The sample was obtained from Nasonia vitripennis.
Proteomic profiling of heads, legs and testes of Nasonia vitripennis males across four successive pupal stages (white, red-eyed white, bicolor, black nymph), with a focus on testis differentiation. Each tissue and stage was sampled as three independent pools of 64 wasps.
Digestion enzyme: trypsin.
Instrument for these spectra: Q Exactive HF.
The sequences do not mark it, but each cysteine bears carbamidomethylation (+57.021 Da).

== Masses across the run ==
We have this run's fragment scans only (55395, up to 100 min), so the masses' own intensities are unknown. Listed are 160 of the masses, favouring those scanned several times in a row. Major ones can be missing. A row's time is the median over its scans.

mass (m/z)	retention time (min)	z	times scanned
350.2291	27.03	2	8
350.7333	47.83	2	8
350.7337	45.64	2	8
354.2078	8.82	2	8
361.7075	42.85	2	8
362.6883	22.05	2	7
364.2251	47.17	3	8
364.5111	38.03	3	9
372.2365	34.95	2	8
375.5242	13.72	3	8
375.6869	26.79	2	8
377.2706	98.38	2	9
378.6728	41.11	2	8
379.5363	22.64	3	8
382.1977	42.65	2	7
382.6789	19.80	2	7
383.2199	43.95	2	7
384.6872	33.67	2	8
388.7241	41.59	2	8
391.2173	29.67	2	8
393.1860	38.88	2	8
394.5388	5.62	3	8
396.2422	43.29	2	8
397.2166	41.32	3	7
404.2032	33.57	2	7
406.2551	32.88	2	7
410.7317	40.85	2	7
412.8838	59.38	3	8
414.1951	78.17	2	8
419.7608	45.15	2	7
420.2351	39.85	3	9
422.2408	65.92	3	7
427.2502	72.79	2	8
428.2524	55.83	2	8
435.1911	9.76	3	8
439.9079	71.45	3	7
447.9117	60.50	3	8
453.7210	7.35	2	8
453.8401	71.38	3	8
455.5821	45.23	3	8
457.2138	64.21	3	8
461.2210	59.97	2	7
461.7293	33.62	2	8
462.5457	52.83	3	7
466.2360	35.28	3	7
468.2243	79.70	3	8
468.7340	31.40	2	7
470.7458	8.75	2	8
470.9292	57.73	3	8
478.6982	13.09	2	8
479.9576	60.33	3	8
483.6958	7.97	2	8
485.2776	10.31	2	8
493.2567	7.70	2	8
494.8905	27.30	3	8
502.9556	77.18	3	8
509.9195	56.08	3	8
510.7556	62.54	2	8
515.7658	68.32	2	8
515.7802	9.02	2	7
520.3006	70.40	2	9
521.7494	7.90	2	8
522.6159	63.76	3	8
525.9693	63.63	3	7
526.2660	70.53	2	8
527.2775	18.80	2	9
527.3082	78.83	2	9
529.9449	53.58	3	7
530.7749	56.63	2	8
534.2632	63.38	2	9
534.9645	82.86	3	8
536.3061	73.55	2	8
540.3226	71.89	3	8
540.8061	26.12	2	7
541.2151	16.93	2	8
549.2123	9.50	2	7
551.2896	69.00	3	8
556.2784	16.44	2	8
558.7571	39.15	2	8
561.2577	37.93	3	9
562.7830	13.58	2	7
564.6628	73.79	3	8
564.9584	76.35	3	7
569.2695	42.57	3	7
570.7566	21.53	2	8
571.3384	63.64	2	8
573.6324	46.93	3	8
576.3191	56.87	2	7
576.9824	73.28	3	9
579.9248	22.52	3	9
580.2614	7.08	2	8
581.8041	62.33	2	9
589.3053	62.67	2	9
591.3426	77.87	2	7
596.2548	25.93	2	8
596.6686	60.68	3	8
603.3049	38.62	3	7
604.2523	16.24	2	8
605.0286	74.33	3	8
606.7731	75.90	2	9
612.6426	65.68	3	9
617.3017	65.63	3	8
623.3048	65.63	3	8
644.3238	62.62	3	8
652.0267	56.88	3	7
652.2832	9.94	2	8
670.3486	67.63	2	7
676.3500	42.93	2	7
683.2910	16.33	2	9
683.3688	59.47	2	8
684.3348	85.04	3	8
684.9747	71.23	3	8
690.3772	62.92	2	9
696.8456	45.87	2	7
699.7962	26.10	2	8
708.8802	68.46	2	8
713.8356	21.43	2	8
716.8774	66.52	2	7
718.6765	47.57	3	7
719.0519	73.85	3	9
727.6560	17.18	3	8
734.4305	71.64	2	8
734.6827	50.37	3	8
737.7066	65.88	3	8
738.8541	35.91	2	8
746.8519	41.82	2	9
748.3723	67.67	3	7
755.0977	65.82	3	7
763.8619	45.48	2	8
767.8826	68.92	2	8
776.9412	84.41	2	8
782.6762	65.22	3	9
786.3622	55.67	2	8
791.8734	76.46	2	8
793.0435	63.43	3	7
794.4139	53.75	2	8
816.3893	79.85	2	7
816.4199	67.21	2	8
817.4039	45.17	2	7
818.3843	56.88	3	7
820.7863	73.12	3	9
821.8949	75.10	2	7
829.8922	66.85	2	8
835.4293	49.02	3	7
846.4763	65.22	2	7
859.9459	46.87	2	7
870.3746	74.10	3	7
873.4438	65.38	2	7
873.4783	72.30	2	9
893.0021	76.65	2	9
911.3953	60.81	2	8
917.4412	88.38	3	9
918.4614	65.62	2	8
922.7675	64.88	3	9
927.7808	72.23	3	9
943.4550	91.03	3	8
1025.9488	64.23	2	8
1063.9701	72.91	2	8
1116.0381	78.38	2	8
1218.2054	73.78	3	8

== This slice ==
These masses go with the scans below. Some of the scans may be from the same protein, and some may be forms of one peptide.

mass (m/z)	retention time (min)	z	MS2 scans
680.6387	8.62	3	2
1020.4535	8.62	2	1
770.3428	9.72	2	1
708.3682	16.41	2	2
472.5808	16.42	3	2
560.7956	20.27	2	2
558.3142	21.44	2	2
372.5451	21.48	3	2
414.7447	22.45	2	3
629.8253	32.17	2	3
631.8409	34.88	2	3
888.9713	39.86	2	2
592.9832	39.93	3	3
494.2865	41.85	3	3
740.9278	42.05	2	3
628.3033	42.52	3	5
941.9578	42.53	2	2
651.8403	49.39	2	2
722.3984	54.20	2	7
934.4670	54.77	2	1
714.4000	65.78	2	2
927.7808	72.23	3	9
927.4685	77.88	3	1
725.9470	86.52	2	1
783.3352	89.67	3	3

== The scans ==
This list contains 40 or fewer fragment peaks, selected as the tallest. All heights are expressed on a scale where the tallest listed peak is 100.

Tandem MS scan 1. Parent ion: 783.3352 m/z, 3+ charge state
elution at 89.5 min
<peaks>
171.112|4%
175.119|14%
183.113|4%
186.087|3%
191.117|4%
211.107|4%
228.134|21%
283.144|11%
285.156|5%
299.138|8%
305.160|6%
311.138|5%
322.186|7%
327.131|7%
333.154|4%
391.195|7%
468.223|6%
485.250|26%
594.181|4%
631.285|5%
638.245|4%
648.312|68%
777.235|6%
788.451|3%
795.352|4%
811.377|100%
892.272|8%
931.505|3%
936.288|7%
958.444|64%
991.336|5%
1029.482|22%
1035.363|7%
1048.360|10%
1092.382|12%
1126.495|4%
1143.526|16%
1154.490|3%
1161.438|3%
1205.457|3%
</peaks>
Possible identities: no confident match

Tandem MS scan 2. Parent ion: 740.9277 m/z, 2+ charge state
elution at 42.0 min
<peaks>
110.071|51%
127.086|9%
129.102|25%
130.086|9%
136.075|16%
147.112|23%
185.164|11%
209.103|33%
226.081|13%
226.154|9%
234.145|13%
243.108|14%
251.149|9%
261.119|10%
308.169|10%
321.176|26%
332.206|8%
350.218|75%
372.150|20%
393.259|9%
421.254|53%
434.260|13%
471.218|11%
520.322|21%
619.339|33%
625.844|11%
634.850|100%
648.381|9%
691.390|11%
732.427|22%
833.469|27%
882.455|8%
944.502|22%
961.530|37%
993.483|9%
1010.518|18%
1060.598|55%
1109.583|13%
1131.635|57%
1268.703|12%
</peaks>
Possible identities:
1. VLHAVQTIGQLSSK (near certain)
Peak annotations: [(147.112, "y1"), (234.145, "y2"), (321.176, "y3"), (434.260, "y4"), (619.339, "y6"), (732.427, "y7"), (833.469, "y8"), (961.530, "y9"), (1060.598, "y10"), (1131.635, "y11"), (1268.703, "y12"), (634.850, "y12²⁺"), (691.390, "y13²⁺"), (350.218, "b3"), (421.254, "b4"), (520.322, "b5"), (648.381, "b6"), (129.102, "y1-H2O"), (130.086, "y1-NH3"), (944.502, "y9-NH3"), (625.844, "y12-H2O²⁺"), (332.206, "b3-H2O"), (185.164, "a2"), (393.259, "a4"), (209.103, "internal-HA"), (251.149, "internal-LH"), (308.169, "internal-HAV"), (110.071, "imm H")]

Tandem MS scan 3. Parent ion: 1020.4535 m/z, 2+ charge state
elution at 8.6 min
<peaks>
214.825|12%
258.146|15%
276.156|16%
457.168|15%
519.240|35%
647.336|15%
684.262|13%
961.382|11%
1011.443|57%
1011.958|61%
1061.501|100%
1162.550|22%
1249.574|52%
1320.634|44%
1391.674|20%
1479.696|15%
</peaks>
Possible identities:
1. EGSNSSSAASTPTSEKQDEK (very likely)
Peak annotations: [(276.156, "y2"), (519.240, "y4"), (647.336, "y5"), (1061.501, "y9"), (1162.550, "y10"), (1249.574, "y11"), (1320.634, "y12"), (1391.674, "y13"), (258.146, "y2-H2O"), (457.168, "b5-H2O"), (961.382, "b11-H2O"), (1011.443, "precursor-H2O²⁺"), (1011.958, "precursor-NH3²⁺")]

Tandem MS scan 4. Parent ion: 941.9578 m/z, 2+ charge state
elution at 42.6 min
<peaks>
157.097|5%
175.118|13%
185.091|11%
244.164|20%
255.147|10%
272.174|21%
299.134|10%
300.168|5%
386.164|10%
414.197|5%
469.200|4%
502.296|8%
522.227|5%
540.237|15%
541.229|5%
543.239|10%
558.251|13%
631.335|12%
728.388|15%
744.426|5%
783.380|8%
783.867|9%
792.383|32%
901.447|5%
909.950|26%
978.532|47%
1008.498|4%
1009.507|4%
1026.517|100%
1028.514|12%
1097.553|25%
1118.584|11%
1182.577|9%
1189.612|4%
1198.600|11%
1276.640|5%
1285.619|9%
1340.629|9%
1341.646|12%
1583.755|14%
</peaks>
Possible identities:
1. SPTQESAGM(ox)PHLEVLDR (very likely)
Peak annotations: [(175.118, "y1"), (502.296, "y4"), (631.335, "y5"), (744.426, "y6"), (978.532, "y8"), (1182.577, "y10"), (185.091, "b2"), (414.197, "b4"), (543.239, "b5"), (1118.584, "y10-CH4SO"), (157.097, "a2"), (909.950, "precursor-CH4SO²⁺")]

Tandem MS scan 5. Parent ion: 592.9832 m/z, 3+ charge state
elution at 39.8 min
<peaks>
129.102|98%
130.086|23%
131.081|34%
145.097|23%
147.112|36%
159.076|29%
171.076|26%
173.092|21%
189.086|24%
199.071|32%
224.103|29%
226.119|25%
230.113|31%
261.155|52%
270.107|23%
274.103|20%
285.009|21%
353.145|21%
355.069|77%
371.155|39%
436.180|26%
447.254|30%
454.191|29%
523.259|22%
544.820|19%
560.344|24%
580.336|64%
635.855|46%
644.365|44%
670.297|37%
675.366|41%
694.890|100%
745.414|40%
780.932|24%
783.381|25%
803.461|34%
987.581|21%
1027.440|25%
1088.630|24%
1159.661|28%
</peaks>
Possible identities:
1. ESATTQATALKDISVNK (near certain)
Peak annotations: [(147.112, "y1"), (261.155, "y2"), (131.081, "y2²⁺"), (447.254, "y4"), (560.344, "y5"), (675.366, "y6"), (803.461, "y7"), (987.581, "y9"), (1088.630, "y10"), (544.820, "y10²⁺"), (1159.661, "y11"), (580.336, "y11²⁺"), (644.365, "y12²⁺"), (694.890, "y13²⁺"), (745.414, "y14²⁺"), (780.932, "y15²⁺"), (129.102, "y1-H2O"), (130.086, "y1-NH3"), (635.855, "y12-NH3²⁺"), (199.071, "b2-H2O"), (270.107, "b3-H2O"), (371.155, "b4-H2O"), (189.086, "a2"), (145.097, "internal-AT-CO"), (173.092, "internal-AT"), (230.113, "internal-TQ")]
Likely interfering peptide: SADELM(ox)NFSR (2+), giving b2 159.076, b3 274.103, y4 523.259, y5 670.297, y6 783.381

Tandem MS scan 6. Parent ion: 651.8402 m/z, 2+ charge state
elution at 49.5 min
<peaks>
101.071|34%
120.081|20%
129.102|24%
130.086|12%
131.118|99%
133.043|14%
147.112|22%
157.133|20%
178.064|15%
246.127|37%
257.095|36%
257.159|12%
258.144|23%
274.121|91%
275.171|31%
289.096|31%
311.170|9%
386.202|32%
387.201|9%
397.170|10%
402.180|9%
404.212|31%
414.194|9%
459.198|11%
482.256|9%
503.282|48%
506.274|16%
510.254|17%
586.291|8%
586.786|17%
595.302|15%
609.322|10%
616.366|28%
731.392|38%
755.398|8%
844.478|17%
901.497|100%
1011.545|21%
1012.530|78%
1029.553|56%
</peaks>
Possible identities:
1. LCQGLDIVEQK (near certain)
Peak annotations: [(147.112, "y1"), (275.171, "y2"), (404.212, "y3"), (503.282, "y4"), (616.366, "y5"), (731.392, "y6"), (844.478, "y7"), (901.497, "y8"), (1029.553, "y9"), (595.302, "y10²⁺"), (274.121, "b2"), (402.180, "b3"), (459.198, "b4"), (129.102, "y1-H2O"), (130.086, "y1-NH3"), (257.159, "y2-H2O"), (258.144, "y2-NH3"), (386.202, "y3-H2O"), (1011.545, "y9-H2O"), (1012.530, "y9-NH3"), (506.274, "y9-H2O²⁺"), (586.291, "y10-H2O²⁺"), (586.786, "y10-NH3²⁺"), (246.127, "a2"), (289.096, "internal-CQ"), (101.071, "imm Q"), (133.043, "imm C(cam)")]

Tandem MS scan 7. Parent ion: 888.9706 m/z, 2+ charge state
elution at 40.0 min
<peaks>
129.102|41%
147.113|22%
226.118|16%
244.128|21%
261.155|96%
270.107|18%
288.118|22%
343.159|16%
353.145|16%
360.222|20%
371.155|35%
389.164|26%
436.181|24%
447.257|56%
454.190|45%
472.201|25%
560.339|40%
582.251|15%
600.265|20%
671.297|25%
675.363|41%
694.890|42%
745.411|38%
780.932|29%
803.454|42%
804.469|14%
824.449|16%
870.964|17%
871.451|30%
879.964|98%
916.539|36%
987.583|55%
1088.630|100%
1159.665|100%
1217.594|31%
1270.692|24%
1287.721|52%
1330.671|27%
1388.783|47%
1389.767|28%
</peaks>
The same neutral mass as scan 5, at another charge and at about the same time. Shared peaks include scan 5's y6, y7, y9, y10, y11, y13²⁺, y14²⁺ and y15²⁺.
Possible identities:
1. ESATTQATALKDISVNK (near certain)
Peak annotations: [(147.113, "y1"), (261.155, "y2"), (360.222, "y3"), (447.257, "y4"), (560.339, "y5"), (675.363, "y6"), (803.454, "y7"), (916.539, "y8"), (987.583, "y9"), (1088.630, "y10"), (1159.665, "y11"), (1287.721, "y12"), (1388.783, "y13"), (694.890, "y13²⁺"), (745.411, "y14²⁺"), (780.932, "y15²⁺"), (824.449, "y16²⁺"), (288.118, "b3"), (389.164, "b4"), (1217.594, "b12"), (1330.671, "b13"), (129.102, "y1-H2O"), (244.128, "y2-NH3"), (1270.692, "y12-NH3"), (270.107, "b3-H2O"), (371.155, "b4-H2O"), (472.201, "b5-H2O"), (600.265, "b6-H2O"), (671.297, "b7-H2O"), (879.964, "precursor-H2O²⁺")]

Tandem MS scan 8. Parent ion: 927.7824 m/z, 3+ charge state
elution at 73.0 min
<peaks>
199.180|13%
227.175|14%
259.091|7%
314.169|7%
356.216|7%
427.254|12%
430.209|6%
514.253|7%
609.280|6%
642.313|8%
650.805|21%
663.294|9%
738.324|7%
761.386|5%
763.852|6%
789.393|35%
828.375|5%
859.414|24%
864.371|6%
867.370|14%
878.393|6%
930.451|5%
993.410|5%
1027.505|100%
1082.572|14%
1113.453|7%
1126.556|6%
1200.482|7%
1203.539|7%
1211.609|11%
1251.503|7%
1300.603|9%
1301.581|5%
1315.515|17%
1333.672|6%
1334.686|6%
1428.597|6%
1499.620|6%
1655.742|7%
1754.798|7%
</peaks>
Possible identities:
1. LLDHYFPPVEGEEEVPAPVSADENK (very likely)
Peak annotations: [(663.294, "y6"), (859.414, "y8"), (430.209, "y8²⁺"), (930.451, "y9"), (1027.505, "y10"), (514.253, "y10²⁺"), (1126.556, "y11"), (227.175, "b2"), (642.313, "b5"), (789.393, "b6"), (1082.572, "b9"), (1211.609, "b10"), (763.852, "b13²⁺"), (1655.742, "b14"), (828.375, "b14²⁺"), (1754.798, "b15"), (199.180, "a2"), (259.091, "internal-EE")]

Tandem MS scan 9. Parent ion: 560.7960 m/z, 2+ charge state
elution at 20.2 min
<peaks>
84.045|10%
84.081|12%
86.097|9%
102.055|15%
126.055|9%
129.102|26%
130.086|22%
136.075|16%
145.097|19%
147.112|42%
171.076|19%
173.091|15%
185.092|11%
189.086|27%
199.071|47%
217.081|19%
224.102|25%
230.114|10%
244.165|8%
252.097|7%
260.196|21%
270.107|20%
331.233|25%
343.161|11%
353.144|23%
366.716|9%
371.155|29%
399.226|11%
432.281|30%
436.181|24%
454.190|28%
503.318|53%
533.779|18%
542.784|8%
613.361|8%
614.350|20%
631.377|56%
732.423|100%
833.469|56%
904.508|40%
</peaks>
Relative to scan 7, this peptide measures about 656.35 Da lighter. The peaks in common include that scan's y1. Moved by the same mass: that scan's y8 to 260.196 (y2 here), y9 to 331.233 (y3 here), y10 to 432.281 (y4 here), y11 to 503.318 (y5 here), y12 to 631.377 (y6 here).
Possible identities:
1. ESATTQATALK (near certain)
Peak annotations: [(147.112, "y1"), (260.196, "y2"), (331.233, "y3"), (432.281, "y4"), (503.318, "y5"), (631.377, "y6"), (732.423, "y7"), (366.716, "y7²⁺"), (833.469, "y8"), (904.508, "y9"), (217.081, "b2"), (129.102, "y1-H2O"), (130.086, "y1-NH3"), (613.361, "y6-H2O"), (614.350, "y6-NH3"), (199.071, "b2-H2O"), (270.107, "b3-H2O"), (371.155, "b4-H2O"), (102.055, "a1"), (189.086, "a2"), (145.097, "internal-AT-CO"), (173.091, "internal-AT"), (230.114, "internal-TQ"), (84.045, "imm E-H2O"), (84.081, "imm K-NH3"), (86.097, "imm L/I")]

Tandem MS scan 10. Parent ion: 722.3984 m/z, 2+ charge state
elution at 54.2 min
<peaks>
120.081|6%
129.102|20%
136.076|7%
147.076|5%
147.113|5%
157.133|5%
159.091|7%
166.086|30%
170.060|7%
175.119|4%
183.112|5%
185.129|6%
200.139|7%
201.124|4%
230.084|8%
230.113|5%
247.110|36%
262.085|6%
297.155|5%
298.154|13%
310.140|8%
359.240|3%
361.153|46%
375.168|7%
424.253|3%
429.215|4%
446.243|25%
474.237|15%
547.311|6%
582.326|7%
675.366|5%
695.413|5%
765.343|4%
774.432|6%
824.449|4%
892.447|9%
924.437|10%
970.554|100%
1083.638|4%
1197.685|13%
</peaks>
Possible identities:
1. VM(ox)NIPVVQSAIEK (near certain)
Peak annotations: [(147.113, "y1"), (547.311, "y5"), (675.366, "y6"), (774.432, "y7"), (970.554, "y9"), (1083.638, "y10"), (1197.685, "y11"), (247.110, "b2"), (361.153, "b3"), (474.237, "b4"), (129.102, "y1-H2O"), (183.112, "b2-CH4SO"), (297.155, "b3-CH4SO"), (446.243, "a4"), (157.133, "internal-AI-CO"), (185.129, "internal-AI"), (262.085, "internal-M(ox)N"), (375.168, "internal-M(ox)NI"), (424.253, "internal-NIPV"), (582.326, "internal-PVVQSA")]

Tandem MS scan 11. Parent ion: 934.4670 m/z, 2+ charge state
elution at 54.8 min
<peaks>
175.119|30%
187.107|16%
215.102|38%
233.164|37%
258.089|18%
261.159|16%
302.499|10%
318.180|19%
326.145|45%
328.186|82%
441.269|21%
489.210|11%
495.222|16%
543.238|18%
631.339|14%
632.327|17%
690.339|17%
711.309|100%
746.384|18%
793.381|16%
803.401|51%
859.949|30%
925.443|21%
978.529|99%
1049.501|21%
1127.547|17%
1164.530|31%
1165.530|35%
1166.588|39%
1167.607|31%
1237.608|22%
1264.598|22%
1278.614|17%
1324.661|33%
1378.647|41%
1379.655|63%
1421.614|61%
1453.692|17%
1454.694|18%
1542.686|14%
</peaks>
Possible identities:
1. SPTQESAGMPHLEVLDR isolated at M+1 (likely)
Peak annotations: [(175.119, "y1"), (631.339, "y5"), (978.529, "y8"), (1166.588, "y10"), (1237.608, "y11"), (1324.661, "y12"), (1453.692, "y13"), (543.238, "b5"), (925.443, "precursor-NH3²⁺"), (328.186, "internal-VLD"), (1454.694, "y13+i")]

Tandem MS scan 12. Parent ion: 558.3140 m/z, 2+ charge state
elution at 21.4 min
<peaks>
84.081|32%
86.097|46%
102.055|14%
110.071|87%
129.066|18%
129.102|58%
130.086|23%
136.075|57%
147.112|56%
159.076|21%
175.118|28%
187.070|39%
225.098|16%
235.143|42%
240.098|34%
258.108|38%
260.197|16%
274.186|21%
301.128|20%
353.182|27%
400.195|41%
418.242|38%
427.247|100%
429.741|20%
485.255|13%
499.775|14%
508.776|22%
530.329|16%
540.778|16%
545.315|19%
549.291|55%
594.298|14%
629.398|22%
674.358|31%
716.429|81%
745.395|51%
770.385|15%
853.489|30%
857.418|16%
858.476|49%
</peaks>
Possible identities:
1. VYHSVAAQLK (near certain)
Peak annotations: [(147.112, "y1"), (260.197, "y2"), (530.329, "y5"), (629.398, "y6"), (716.429, "y7"), (853.489, "y8"), (427.247, "y8²⁺"), (508.776, "y9²⁺"), (400.195, "b3"), (485.255, "b9²⁺"), (129.102, "y1-H2O"), (130.086, "y1-NH3"), (418.242, "y8-H2O²⁺"), (499.775, "y9-H2O²⁺"), (235.143, "a2"), (225.098, "internal-HS"), (301.128, "internal-YH"), (84.081, "imm K-NH3"), (86.097, "imm L/I"), (110.071, "imm H"), (136.075, "imm Y")]

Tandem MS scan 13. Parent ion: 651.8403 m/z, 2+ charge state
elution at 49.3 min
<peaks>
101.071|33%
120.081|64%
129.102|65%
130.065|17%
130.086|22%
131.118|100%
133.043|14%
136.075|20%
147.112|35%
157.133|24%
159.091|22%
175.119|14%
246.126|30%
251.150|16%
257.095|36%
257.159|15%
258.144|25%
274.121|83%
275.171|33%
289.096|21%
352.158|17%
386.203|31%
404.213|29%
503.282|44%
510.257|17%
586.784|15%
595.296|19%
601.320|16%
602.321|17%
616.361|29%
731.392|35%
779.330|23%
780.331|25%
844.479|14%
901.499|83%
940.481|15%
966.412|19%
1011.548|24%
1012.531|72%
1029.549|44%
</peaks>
The same precursor as scan 6 and at about the same time. The peaks in common include scan 6's y3, y4, y5, y6, y7, y8, y9 and y10²⁺.
Possible identities:
1. LCQGLDIVEQK (near certain)
Peak annotations: [(147.112, "y1"), (275.171, "y2"), (404.213, "y3"), (503.282, "y4"), (616.361, "y5"), (731.392, "y6"), (844.479, "y7"), (901.499, "y8"), (1029.549, "y9"), (595.296, "y10²⁺"), (274.121, "b2"), (129.102, "y1-H2O"), (130.086, "y1-NH3"), (257.159, "y2-H2O"), (258.144, "y2-NH3"), (386.203, "y3-H2O"), (1011.548, "y9-H2O"), (1012.531, "y9-NH3"), (586.784, "y10-NH3²⁺"), (246.126, "a2"), (289.096, "internal-CQ"), (101.071, "imm Q"), (133.043, "imm C(cam)")]

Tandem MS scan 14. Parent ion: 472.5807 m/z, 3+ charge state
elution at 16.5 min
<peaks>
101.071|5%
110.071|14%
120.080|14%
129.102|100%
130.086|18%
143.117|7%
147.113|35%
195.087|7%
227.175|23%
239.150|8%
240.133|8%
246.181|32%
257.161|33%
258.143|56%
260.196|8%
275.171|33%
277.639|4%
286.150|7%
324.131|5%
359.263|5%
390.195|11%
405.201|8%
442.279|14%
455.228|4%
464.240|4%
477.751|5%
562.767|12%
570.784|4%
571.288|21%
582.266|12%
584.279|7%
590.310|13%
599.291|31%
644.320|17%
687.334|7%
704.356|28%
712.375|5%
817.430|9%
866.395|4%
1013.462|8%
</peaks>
Possible identities:
1. KFEGHINTVDQK (near certain)
Peak annotations: [(147.113, "y1"), (275.171, "y2"), (390.195, "y3"), (590.310, "y5"), (704.356, "y6"), (817.430, "y7"), (477.751, "y8²⁺"), (570.784, "y10²⁺"), (644.320, "y11²⁺"), (599.291, "b5"), (712.375, "b6"), (464.240, "b8²⁺"), (571.288, "b10²⁺"), (129.102, "y1-H2O"), (130.086, "y1-NH3"), (257.161, "y2-H2O"), (258.143, "y2-NH3"), (687.334, "y6-NH3"), (582.266, "b5-NH3"), (405.201, "b7-NH3²⁺"), (455.228, "b8-H2O²⁺"), (562.767, "b10-NH3²⁺"), (195.087, "internal-GH"), (324.131, "internal-EGH"), (101.071, "imm Q"), (110.071, "imm H"), (120.080, "imm F")]

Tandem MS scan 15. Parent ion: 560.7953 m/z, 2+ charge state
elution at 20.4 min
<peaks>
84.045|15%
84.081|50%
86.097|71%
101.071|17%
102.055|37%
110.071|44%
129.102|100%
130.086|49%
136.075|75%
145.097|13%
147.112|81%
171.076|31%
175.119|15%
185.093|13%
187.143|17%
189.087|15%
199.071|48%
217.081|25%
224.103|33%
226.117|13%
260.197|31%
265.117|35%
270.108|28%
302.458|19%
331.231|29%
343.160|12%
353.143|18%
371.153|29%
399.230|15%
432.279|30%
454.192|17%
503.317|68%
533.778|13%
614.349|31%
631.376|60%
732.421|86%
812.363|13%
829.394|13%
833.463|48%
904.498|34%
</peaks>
The same precursor as scan 9 and at about the same time. The peaks in common include that scan's y2, y3, y4, y5, y6, y7, y8 and y9.
Possible identities:
1. ESATTQATALK (near certain)
Peak annotations: [(147.112, "y1"), (260.197, "y2"), (331.231, "y3"), (432.279, "y4"), (503.317, "y5"), (631.376, "y6"), (732.421, "y7"), (833.463, "y8"), (904.498, "y9"), (217.081, "b2"), (129.102, "y1-H2O"), (130.086, "y1-NH3"), (614.349, "y6-NH3"), (199.071, "b2-H2O"), (270.108, "b3-H2O"), (371.153, "b4-H2O"), (102.055, "a1"), (189.087, "a2"), (84.045, "imm E-H2O"), (84.081, "imm K-NH3"), (86.097, "imm L/I"), (101.071, "imm Q")]

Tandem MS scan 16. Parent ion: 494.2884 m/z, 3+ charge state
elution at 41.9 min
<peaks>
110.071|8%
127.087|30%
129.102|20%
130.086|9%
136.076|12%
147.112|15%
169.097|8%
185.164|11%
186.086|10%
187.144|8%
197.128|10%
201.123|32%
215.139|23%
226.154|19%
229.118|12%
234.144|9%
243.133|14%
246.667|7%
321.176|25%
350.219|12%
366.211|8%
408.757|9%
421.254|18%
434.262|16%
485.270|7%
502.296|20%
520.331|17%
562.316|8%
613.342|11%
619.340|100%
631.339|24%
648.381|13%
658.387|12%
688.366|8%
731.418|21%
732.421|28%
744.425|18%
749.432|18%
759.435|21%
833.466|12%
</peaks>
The same neutral mass as scan 2, in a different charge state and at about the same time. Recurring here: that scan's b6, y1, y2, y3, y4, y6, y7 and y8.
Possible identities:
1. VLHAVQTIGQLSSK (near certain)
Peak annotations: [(147.112, "y1"), (234.144, "y2"), (321.176, "y3"), (434.262, "y4"), (562.316, "y5"), (619.340, "y6"), (732.421, "y7"), (833.466, "y8"), (350.219, "b3"), (421.254, "b4"), (520.331, "b5"), (648.381, "b6"), (749.432, "b7"), (129.102, "y1-H2O"), (130.086, "y1-NH3"), (731.418, "b7-H2O"), (366.211, "b7-H2O²⁺"), (185.164, "a2"), (186.086, "internal-GQ"), (187.144, "internal-TI-CO"), (197.128, "internal-TI-H2O"), (201.123, "internal-LS"), (215.139, "internal-TI"), (110.071, "imm H")]

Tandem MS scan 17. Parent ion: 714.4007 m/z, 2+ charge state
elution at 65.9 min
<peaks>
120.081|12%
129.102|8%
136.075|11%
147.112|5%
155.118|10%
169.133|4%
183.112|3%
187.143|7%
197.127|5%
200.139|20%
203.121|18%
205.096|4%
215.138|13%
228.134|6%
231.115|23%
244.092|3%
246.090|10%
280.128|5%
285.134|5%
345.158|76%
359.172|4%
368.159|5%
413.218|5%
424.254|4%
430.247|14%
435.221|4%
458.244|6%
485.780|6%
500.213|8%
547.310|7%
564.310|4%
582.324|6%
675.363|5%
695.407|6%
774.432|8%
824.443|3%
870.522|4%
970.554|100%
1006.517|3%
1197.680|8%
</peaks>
Relative to scan 10, this peptide measures about 16.00 Da lighter. The peaks in common include that scan's y1, y5, y6, y7, y9 and y11. Moved by the same mass: that scan's b2 to 231.115, b3 to 345.158, b4 to 458.244.
Possible identities:
1. VMNIPVVQSAIEK (near certain)
Peak annotations: [(147.112, "y1"), (547.310, "y5"), (675.363, "y6"), (774.432, "y7"), (970.554, "y9"), (485.780, "y9²⁺"), (1197.680, "y11"), (231.115, "b2"), (345.158, "b3"), (458.244, "b4"), (129.102, "y1-H2O"), (203.121, "a2"), (430.247, "a4"), (169.133, "internal-PV-CO"), (197.127, "internal-PV"), (200.139, "internal-NI-CO"), (228.134, "internal-NI"), (246.090, "internal-MN"), (359.172, "internal-MNI"), (424.254, "internal-NIPV"), (582.324, "internal-PVVQSA")]

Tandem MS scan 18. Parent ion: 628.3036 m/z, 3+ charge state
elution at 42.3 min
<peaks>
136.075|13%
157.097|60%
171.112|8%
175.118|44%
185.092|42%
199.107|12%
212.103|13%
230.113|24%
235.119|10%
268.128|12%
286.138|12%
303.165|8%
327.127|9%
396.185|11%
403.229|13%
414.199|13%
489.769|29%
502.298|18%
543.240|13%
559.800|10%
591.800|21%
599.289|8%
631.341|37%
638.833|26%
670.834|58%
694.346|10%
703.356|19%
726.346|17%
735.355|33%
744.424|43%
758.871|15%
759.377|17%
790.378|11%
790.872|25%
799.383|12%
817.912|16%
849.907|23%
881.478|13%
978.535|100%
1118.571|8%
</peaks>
Same neutral mass as scan 4, at another charge and at about the same time. The peaks in common include that scan's b2, b4, b5, y1, y4, y5, y6 and y8.
Possible identities:
1. SPTQESAGM(ox)PHLEVLDR (near certain)
Peak annotations: [(175.118, "y1"), (403.229, "y3"), (502.298, "y4"), (631.341, "y5"), (744.424, "y6"), (881.478, "y7"), (978.535, "y8"), (489.769, "y8²⁺"), (591.800, "y10²⁺"), (670.834, "y12²⁺"), (735.355, "y13²⁺"), (799.383, "y14²⁺"), (849.907, "y15²⁺"), (599.289, "y16³⁺"), (185.092, "b2"), (286.138, "b3"), (414.199, "b4"), (543.240, "b5"), (559.800, "y10-CH4SO²⁺"), (638.833, "y12-CH4SO²⁺"), (703.356, "y13-CH4SO²⁺"), (726.346, "y13-H2O²⁺"), (790.378, "y14-H2O²⁺"), (790.872, "y14-NH3²⁺"), (817.912, "y15-CH4SO²⁺"), (268.128, "b3-H2O"), (396.185, "b4-H2O"), (157.097, "a2"), (171.112, "internal-PT-CO"), (199.107, "internal-PT"), (212.103, "internal-TQ-H2O"), (230.113, "internal-TQ"), (235.119, "internal-PH")]

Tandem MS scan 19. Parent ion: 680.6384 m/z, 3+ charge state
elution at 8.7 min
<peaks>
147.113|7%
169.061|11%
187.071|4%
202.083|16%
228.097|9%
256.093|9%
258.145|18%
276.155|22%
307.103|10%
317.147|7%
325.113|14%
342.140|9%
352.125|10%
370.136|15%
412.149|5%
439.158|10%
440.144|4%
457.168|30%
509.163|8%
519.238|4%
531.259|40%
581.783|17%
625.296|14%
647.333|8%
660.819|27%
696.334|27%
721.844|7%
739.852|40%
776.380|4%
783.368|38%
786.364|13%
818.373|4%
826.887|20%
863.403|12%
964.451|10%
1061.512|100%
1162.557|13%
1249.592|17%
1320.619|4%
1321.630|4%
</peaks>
The same neutral mass as scan 3, at another charge and at about the same time. Recurring here: scan 3's y2, y4, y5, y9, y10, y11 and y12.
Possible identities:
1. EGSNSSSAASTPTSEKQDEK (near certain)
Peak annotations: [(147.113, "y1"), (276.155, "y2"), (519.238, "y4"), (647.333, "y5"), (776.380, "y6"), (863.403, "y7"), (964.451, "y8"), (1061.512, "y9"), (531.259, "y9²⁺"), (1162.557, "y10"), (581.783, "y10²⁺"), (1249.592, "y11"), (625.296, "y11²⁺"), (1320.619, "y12"), (660.819, "y12²⁺"), (696.334, "y13²⁺"), (739.852, "y14²⁺"), (783.368, "y15²⁺"), (826.887, "y16²⁺"), (187.071, "b2"), (258.145, "y2-H2O"), (818.373, "y16-NH3²⁺"), (169.061, "b2-H2O"), (256.093, "b3-H2O"), (370.136, "b4-H2O"), (457.168, "b5-H2O"), (202.083, "internal-SN"), (317.147, "internal-SSAA"), (1321.630, "y12+i")]

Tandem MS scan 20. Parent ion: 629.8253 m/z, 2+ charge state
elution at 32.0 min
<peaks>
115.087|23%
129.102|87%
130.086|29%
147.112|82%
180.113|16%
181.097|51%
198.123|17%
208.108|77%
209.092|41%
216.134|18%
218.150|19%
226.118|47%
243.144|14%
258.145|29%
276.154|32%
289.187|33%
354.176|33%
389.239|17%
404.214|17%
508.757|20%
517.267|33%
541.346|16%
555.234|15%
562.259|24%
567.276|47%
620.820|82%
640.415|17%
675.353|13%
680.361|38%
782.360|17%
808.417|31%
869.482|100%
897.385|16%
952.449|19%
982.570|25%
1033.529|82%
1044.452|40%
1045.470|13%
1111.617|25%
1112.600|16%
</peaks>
Possible identities:
1. QPPQQIYDAAK (near certain)
Peak annotations: [(147.112, "y1"), (218.150, "y2"), (289.187, "y3"), (404.214, "y4"), (567.276, "y5"), (680.361, "y6"), (808.417, "y7"), (1033.529, "y9"), (517.267, "y9²⁺"), (226.118, "b2"), (129.102, "y1-H2O"), (130.086, "y1-NH3"), (508.757, "y9-NH3²⁺"), (208.108, "b2-H2O"), (209.092, "b2-NH3"), (562.259, "b5-NH3"), (952.449, "b8-H2O"), (198.123, "a2"), (620.820, "precursor-H2O²⁺"), (354.176, "internal-PQQ")]
Likely interfering peptide: RLVTAVNDIEK (2+), giving y2 276.154, y3 389.239, b5 541.346, b6 640.415, b8 869.482, b9 982.570

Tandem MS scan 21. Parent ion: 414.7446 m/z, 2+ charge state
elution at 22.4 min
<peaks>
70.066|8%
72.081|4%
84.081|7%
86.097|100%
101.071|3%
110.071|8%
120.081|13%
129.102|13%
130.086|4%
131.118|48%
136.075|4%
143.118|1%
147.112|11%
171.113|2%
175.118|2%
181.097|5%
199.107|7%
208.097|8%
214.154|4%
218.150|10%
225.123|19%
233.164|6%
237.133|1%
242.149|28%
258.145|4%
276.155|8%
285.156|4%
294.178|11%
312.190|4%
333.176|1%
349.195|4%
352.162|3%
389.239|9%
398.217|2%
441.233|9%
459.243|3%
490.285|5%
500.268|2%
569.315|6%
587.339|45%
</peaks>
Possible identities:
1. LQPTIEK (near certain)
Peak annotations: [(147.112, "y1"), (276.155, "y2"), (389.239, "y3"), (490.285, "y4"), (587.339, "y5"), (242.149, "b2"), (129.102, "y1-H2O"), (130.086, "y1-NH3"), (258.145, "y2-H2O"), (237.133, "y4-NH3²⁺"), (349.195, "y6-H2O²⁺"), (225.123, "b2-NH3"), (214.154, "a2"), (171.113, "internal-PT-CO"), (181.097, "internal-PT-H2O"), (199.107, "internal-PT"), (312.190, "internal-PTI"), (441.233, "internal-PTIE"), (70.066, "imm P"), (84.081, "imm K-NH3"), (86.097, "imm L/I"), (101.071, "imm Q")]

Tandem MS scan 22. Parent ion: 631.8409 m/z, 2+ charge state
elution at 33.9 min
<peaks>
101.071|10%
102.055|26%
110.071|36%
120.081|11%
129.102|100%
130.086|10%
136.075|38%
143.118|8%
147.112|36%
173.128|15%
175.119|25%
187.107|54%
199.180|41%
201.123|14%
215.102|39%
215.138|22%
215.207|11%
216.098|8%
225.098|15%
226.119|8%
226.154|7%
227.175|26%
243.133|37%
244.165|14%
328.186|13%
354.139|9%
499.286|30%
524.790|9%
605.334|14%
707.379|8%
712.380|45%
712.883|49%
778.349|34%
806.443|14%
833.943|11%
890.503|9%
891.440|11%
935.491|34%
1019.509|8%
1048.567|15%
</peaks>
Possible identities:
1. DVIEVAHPSAPK (near certain)
Peak annotations: [(147.112, "y1"), (244.165, "y2"), (499.286, "y5"), (707.379, "y7"), (806.443, "y8"), (935.491, "y9"), (1048.567, "y10"), (524.790, "y10²⁺"), (215.102, "b2"), (328.186, "b3"), (1019.509, "b10"), (129.102, "y1-H2O"), (130.086, "y1-NH3"), (226.154, "y2-H2O"), (187.107, "a2"), (102.055, "imm E"), (110.071, "imm H")]

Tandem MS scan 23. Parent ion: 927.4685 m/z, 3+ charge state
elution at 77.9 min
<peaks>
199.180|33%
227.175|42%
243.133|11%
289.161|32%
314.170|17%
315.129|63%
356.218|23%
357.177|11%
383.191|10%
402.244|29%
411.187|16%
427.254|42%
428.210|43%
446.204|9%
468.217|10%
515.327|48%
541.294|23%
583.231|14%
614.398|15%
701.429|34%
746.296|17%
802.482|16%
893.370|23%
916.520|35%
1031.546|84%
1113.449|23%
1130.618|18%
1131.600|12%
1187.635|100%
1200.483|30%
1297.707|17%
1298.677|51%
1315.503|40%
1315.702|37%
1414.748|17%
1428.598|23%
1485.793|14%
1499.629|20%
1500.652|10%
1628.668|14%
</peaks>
Possible identities:
1. ANEILSTQYGAM(ox)AVQGVDNTSVLINR (near certain)
Peak annotations: [(289.161, "y2"), (402.244, "y3"), (515.327, "y4"), (614.398, "y5"), (701.429, "y6"), (802.482, "y7"), (916.520, "y8"), (1031.546, "y9"), (1130.618, "y10"), (1187.635, "y11"), (1315.702, "y12"), (1414.748, "y13"), (1485.793, "y14"), (315.129, "b3"), (428.210, "b4"), (541.294, "b5"), (1298.677, "y12-NH3"), (411.187, "b4-NH3"), (199.180, "internal-IL-CO"), (227.175, "internal-IL"), (243.133, "internal-EI"), (356.218, "internal-EIL"), (357.177, "internal-NEI"), (446.204, "internal-M(ox)AVQ")]

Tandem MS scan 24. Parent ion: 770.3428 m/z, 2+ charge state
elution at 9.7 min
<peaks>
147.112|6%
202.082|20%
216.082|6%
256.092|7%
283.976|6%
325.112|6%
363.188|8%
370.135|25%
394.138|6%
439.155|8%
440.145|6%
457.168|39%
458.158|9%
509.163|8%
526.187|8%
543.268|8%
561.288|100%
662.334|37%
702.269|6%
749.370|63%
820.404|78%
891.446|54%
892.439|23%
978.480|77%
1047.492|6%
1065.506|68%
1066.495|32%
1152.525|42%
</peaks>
Against scan 3, the neutral mass is about 500.22 Da lighter. Moved by the same mass: scan 3's y5 to 147.112 (y1 here), y9 to 561.288 (y5 here), y10 to 662.334 (y6 here), y11 to 749.370 (y7 here), y12 to 820.404 (y8 here).
Possible identities:
1. EGSNSSSAASTPTSEK (near certain)
Peak annotations: [(147.112, "y1"), (363.188, "y3"), (561.288, "y5"), (662.334, "y6"), (749.370, "y7"), (820.404, "y8"), (891.446, "y9"), (978.480, "y10"), (1065.506, "y11"), (1152.525, "y12"), (543.268, "y5-H2O"), (1047.492, "y11-H2O"), (256.092, "b3-H2O"), (370.135, "b4-H2O"), (457.168, "b5-H2O"), (458.158, "b5-NH3"), (702.269, "b8-H2O"), (202.082, "internal-SN")]

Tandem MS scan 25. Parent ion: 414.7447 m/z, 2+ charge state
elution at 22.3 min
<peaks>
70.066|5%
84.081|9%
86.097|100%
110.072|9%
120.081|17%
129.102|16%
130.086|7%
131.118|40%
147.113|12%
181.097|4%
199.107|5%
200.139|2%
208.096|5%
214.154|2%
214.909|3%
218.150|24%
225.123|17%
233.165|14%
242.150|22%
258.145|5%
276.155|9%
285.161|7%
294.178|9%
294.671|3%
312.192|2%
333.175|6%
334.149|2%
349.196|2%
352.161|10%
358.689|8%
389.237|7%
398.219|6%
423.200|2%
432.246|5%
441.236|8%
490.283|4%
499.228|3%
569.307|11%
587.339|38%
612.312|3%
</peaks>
The same precursor as scan 21 and at about the same time. The peaks in common include that scan's b2, y1, y2, y3, y4 and y5.
Possible identities:
1. LQPTIEK (near certain)
Peak annotations: [(147.113, "y1"), (276.155, "y2"), (389.237, "y3"), (490.283, "y4"), (587.339, "y5"), (242.150, "b2"), (129.102, "y1-H2O"), (130.086, "y1-NH3"), (258.145, "y2-H2O"), (349.196, "y6-H2O²⁺"), (225.123, "b2-NH3"), (214.154, "a2"), (181.097, "internal-PT-H2O"), (199.107, "internal-PT"), (312.192, "internal-PTI"), (441.236, "internal-PTIE"), (70.066, "imm P"), (84.081, "imm K-NH3"), (86.097, "imm L/I")]

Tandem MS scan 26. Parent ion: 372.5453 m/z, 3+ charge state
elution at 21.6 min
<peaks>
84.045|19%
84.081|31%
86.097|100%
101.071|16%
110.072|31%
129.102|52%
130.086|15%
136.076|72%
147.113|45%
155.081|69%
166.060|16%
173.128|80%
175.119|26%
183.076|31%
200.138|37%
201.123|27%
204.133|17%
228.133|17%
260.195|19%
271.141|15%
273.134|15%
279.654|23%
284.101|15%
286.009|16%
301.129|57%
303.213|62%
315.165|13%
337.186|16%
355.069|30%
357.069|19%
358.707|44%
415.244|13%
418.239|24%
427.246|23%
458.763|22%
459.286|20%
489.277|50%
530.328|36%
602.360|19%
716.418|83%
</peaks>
Same neutral mass as scan 12, at another charge and at about the same time. The peaks in common include that scan's y1, y2, y5, y7 and y8²⁺.
Possible identities:
1. VYHSVAAQLK (near certain)
Peak annotations: [(147.113, "y1"), (260.195, "y2"), (459.286, "y4"), (530.328, "y5"), (716.418, "y7"), (427.246, "y8²⁺"), (129.102, "y1-H2O"), (130.086, "y1-NH3"), (418.239, "y8-H2O²⁺"), (271.141, "internal-AAQ"), (84.045, "imm Q-NH3"), (84.081, "imm K-NH3"), (86.097, "imm L/I"), (101.071, "imm Q"), (110.072, "imm H"), (136.076, "imm Y")]

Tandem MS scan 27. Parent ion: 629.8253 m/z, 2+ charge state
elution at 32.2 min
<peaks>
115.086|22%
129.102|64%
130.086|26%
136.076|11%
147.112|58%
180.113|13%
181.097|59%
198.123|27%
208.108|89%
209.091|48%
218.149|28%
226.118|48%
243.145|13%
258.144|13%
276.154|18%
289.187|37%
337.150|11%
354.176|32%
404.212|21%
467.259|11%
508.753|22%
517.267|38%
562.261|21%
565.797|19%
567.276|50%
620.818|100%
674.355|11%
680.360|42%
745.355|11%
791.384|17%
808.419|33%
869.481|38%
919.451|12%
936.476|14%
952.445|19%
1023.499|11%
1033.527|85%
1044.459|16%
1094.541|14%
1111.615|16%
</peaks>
The same precursor as scan 20 and at about the same time. Recurring here: scan 20's y2, y3, y4, y5, y6, y7, y9 and y9²⁺.
Possible identities:
1. QPPQQIYDAAK (near certain)
Peak annotations: [(147.112, "y1"), (218.149, "y2"), (289.187, "y3"), (404.212, "y4"), (567.276, "y5"), (680.360, "y6"), (808.419, "y7"), (936.476, "y8"), (1033.527, "y9"), (517.267, "y9²⁺"), (565.797, "y10²⁺"), (226.118, "b2"), (129.102, "y1-H2O"), (130.086, "y1-NH3"), (791.384, "y7-NH3"), (919.451, "y8-NH3"), (508.753, "y9-NH3²⁺"), (208.108, "b2-H2O"), (209.091, "b2-NH3"), (562.261, "b5-NH3"), (674.355, "b6-H2O"), (952.445, "b8-H2O"), (198.123, "a2"), (620.818, "precursor-H2O²⁺"), (354.176, "internal-PQQ"), (467.259, "internal-PQQI"), (745.355, "internal-PQQIYD"), (136.076, "imm Y")]

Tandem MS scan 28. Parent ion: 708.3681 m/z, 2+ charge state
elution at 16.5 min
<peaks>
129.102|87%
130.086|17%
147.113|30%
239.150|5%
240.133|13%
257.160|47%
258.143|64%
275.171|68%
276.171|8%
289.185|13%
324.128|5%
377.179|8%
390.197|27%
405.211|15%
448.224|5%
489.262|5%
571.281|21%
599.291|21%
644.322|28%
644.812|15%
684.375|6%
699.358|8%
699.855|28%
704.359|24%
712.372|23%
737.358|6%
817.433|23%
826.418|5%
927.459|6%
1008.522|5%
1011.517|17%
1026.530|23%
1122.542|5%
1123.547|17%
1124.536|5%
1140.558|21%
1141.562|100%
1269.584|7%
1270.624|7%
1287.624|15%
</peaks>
Same neutral mass as scan 14, in a different charge state and at about the same time. Recurring here: that scan's b6, b10²⁺, y1, y2, y3, y6, y7 and y11²⁺.
Possible identities:
1. KFEGHINTVDQK (near certain)
Peak annotations: [(147.113, "y1"), (275.171, "y2"), (390.197, "y3"), (489.262, "y4"), (704.359, "y6"), (817.433, "y7"), (1011.517, "y9"), (1140.558, "y10"), (1287.624, "y11"), (644.322, "y11²⁺"), (276.171, "b2"), (405.211, "b3"), (599.291, "b5"), (712.372, "b6"), (826.418, "b7"), (927.459, "b8"), (1026.530, "b9"), (1141.562, "b10"), (571.281, "b10²⁺"), (129.102, "y1-H2O"), (130.086, "y1-NH3"), (257.160, "y2-H2O"), (258.143, "y2-NH3"), (1122.542, "y10-H2O"), (1008.522, "b9-H2O"), (1123.547, "b10-H2O"), (1124.536, "b10-NH3"), (684.375, "a6"), (699.358, "precursor-H2O²⁺"), (699.855, "precursor-NH3²⁺"), (324.128, "internal-EGH")]

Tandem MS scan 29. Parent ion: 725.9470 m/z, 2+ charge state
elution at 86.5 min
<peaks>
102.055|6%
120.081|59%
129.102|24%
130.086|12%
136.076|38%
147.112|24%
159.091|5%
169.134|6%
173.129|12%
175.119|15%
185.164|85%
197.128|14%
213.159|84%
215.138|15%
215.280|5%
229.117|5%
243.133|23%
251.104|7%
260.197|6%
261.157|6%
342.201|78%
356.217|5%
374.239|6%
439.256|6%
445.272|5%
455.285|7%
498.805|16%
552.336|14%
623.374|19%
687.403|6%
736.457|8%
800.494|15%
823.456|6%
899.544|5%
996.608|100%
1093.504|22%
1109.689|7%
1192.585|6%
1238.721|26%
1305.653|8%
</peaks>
Possible identities:
1. VLELPVIELALNK (near certain)
Peak annotations: [(147.112, "y1"), (261.157, "y2"), (374.239, "y3"), (445.272, "y4"), (687.403, "y6"), (800.494, "y7"), (899.544, "y8"), (996.608, "y9"), (498.805, "y9²⁺"), (1109.689, "y10"), (1238.721, "y11"), (213.159, "b2"), (342.201, "b3"), (455.285, "b4"), (552.336, "b5"), (129.102, "y1-H2O"), (130.086, "y1-NH3"), (185.164, "a2"), (169.134, "internal-PV-CO"), (197.128, "internal-PV"), (215.138, "internal-LE-CO"), (243.133, "internal-LE"), (356.217, "internal-LEL"), (439.256, "internal-ELPV"), (623.374, "internal-PVIELA"), (102.055, "imm E")]

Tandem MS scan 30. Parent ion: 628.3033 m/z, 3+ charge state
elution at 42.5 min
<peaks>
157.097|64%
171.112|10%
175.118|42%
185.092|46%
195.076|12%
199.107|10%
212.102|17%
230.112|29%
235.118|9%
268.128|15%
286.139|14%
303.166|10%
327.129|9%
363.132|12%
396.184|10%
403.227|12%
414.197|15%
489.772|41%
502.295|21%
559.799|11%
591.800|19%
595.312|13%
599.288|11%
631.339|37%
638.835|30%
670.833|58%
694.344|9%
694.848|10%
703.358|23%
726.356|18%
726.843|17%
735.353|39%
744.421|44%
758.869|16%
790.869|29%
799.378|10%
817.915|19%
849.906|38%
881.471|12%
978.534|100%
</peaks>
Same precursor as scan 18 and at about the same time. Recurring here: that scan's y8, y8²⁺, y10²⁺, y12²⁺, y13²⁺, y14²⁺, y15²⁺ and y16³⁺.
Possible identities:
1. SPTQESAGM(ox)PHLEVLDR (near certain)
Peak annotations: [(175.118, "y1"), (403.227, "y3"), (502.295, "y4"), (631.339, "y5"), (744.421, "y6"), (978.534, "y8"), (489.772, "y8²⁺"), (591.800, "y10²⁺"), (670.833, "y12²⁺"), (735.353, "y13²⁺"), (799.378, "y14²⁺"), (849.906, "y15²⁺"), (599.288, "y16³⁺"), (185.092, "b2"), (286.139, "b3"), (414.197, "b4"), (559.799, "y10-CH4SO²⁺"), (638.835, "y12-CH4SO²⁺"), (703.358, "y13-CH4SO²⁺"), (726.843, "y13-NH3²⁺"), (790.869, "y14-NH3²⁺"), (268.128, "b3-H2O"), (396.184, "b4-H2O"), (157.097, "a2"), (171.112, "internal-PT-CO"), (199.107, "internal-PT"), (212.102, "internal-TQ-H2O"), (230.112, "internal-TQ"), (235.118, "internal-PH"), (363.132, "internal-SAGM(ox)")]

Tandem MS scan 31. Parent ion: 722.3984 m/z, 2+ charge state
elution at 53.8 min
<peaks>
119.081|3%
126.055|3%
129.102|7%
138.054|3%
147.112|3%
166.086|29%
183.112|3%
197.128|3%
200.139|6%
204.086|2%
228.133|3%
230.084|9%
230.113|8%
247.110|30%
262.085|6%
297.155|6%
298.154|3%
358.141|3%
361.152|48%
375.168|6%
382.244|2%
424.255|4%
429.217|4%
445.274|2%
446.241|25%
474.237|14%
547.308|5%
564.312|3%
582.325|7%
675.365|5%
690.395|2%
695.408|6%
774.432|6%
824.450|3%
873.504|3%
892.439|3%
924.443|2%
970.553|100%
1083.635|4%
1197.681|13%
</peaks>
The same precursor as scan 10 and at about the same time. Shared peaks include scan 10's b4, y1, y5, y6, y7, y9, y10 and y11.
Possible identities:
1. VM(ox)NIPVVQSAIEK (near certain)
Peak annotations: [(147.112, "y1"), (547.308, "y5"), (675.365, "y6"), (774.432, "y7"), (873.504, "y8"), (970.553, "y9"), (1083.635, "y10"), (1197.681, "y11"), (247.110, "b2"), (361.152, "b3"), (474.237, "b4"), (129.102, "y1-H2O"), (183.112, "b2-CH4SO"), (297.155, "b3-CH4SO"), (446.241, "a4"), (690.395, "precursor-CH4SO²⁺"), (197.128, "internal-PV"), (200.139, "internal-NI-CO"), (228.133, "internal-NI"), (262.085, "internal-M(ox)N"), (375.168, "internal-M(ox)NI"), (424.255, "internal-NIPV"), (582.325, "internal-PVVQSA")]

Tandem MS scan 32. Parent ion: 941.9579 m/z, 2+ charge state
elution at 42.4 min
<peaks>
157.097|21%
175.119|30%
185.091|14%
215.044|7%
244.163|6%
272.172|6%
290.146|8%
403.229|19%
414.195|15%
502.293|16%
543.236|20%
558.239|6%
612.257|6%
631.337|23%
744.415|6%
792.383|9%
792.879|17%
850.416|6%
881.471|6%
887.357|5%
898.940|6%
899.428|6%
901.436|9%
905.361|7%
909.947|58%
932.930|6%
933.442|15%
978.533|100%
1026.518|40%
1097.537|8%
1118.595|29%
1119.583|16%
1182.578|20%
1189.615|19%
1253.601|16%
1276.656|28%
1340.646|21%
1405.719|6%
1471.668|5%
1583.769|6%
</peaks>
Same precursor as scan 4 and at about the same time. Recurring here: scan 4's b4, b5, y1, y4, y5, y6, y8 and y10.
Possible identities:
1. SPTQESAGM(ox)PHLEVLDR (very likely)
Peak annotations: [(175.119, "y1"), (290.146, "y2"), (403.229, "y3"), (502.293, "y4"), (631.337, "y5"), (744.415, "y6"), (881.471, "y7"), (978.533, "y8"), (1182.578, "y10"), (1253.601, "y11"), (1340.646, "y12"), (185.091, "b2"), (414.195, "b4"), (543.236, "b5"), (905.361, "b9"), (1118.595, "y10-CH4SO"), (1276.656, "y12-CH4SO"), (612.257, "b6-H2O"), (887.357, "b9-H2O"), (157.097, "a2"), (909.947, "precursor-CH4SO²⁺"), (932.930, "precursor-H2O²⁺"), (933.442, "precursor-NH3²⁺")]

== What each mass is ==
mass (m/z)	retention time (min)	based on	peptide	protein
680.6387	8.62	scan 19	EGSNSSSAASTPTSEKQDEK	Lipid storage droplets surface-binding protein 1 (A0A7M7QJV7)
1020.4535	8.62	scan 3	EGSNSSSAASTPTSEKQDEK	Lipid storage droplets surface-binding protein 1 (A0A7M7QJV7)
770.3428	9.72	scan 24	EGSNSSSAASTPTSEK	Lipid storage droplets surface-binding protein 1 (A0A7M7QJV7)
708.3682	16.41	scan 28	KFEGHINTVDQK	Lipid storage droplets surface-binding protein 1 (A0A7M7QJV7)
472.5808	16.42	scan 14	KFEGHINTVDQK	Lipid storage droplets surface-binding protein 1 (A0A7M7QJV7)
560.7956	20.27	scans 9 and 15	ESATTQATALK	Lipid storage droplets surface-binding protein 1 (A0A7M7QJV7)
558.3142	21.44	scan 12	VYHSVAAQLK	Lipid storage droplets surface-binding protein 1 (A0A7M7QJV7)
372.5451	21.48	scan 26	VYHSVAAQLK	Lipid storage droplets surface-binding protein 1 (A0A7M7QJV7)
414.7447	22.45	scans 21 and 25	LQPTIEK	Lipid storage droplets surface-binding protein 1 (A0A7M7QJV7)
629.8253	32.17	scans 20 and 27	QPPQQIYDAAK	Lipid storage droplets surface-binding protein 1 (A0A7M7QJV7)
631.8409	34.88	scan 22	DVIEVAHPSAPK	Winged helix-turn-helix domain-containing protein (A0A7M7IMC3)
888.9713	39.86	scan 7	ESATTQATALKDISVNK	Lipid storage droplets surface-binding protein 1 (A0A7M7QJV7)
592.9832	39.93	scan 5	ESATTQATALKDISVNK	Lipid storage droplets surface-binding protein 1 (A0A7M7QJV7)
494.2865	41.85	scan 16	VLHAVQTIGQLSSK	Lipid storage droplets surface-binding protein 1 (A0A7M7QJV7)
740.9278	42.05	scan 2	VLHAVQTIGQLSSK	Lipid storage droplets surface-binding protein 1 (A0A7M7QJV7)
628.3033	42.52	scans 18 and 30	SPTQESAGM(ox)PHLEVLDR	Lipid storage droplets surface-binding protein 1 (A0A7M7QJV7)
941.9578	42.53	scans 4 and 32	SPTQESAGM(ox)PHLEVLDR	Lipid storage droplets surface-binding protein 1 (A0A7M7QJV7)
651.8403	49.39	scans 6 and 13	LCQGLDIVEQK	Lipid storage droplets surface-binding protein 1 (A0A7M7QJV7)
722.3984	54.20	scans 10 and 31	VM(ox)NIPVVQSAIEK	Lipid storage droplets surface-binding protein 1 (A0A7M7QJV7)
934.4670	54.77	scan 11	SPTQESAGMPHLEVLDR isolated at M+1 (uncertain)	Lipid storage droplets surface-binding protein 1 (A0A7M7QJV7), if the peptide is right
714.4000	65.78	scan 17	VMNIPVVQSAIEK	Lipid storage droplets surface-binding protein 1 (A0A7M7QJV7)
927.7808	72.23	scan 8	LLDHYFPPVEGEEEVPAPVSADENK	Lipid storage droplets surface-binding protein 1 (A0A7M7QJV7)
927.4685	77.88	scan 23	ANEILSTQYGAM(ox)AVQGVDNTSVLINR	Lipid storage droplets surface-binding protein 1 (A0A7M7QJV7)
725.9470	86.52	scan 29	VLELPVIELALNK	Lipid storage droplets surface-binding protein 1 (A0A7M7QJV7)
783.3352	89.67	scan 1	no label	-

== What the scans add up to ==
- Scans 2, 3, 4, 5, 6, 7, 8, 9, 10, 12, 13, 14, 15, 16, 17, 18, 19, 20, 21, 23, 24, 25, 26, 27, 28, 29, 30, 31 and 32: 15 peptides of Lipid storage droplets surface-binding protein 1 (A0A7M7QJV7). These scans cover residues 580-592, 755-784, 827-849, 855-865, 872-878, 884-965, 970-979 and 1009-1028 of its 1037 residues. Scan 11 may belong here too.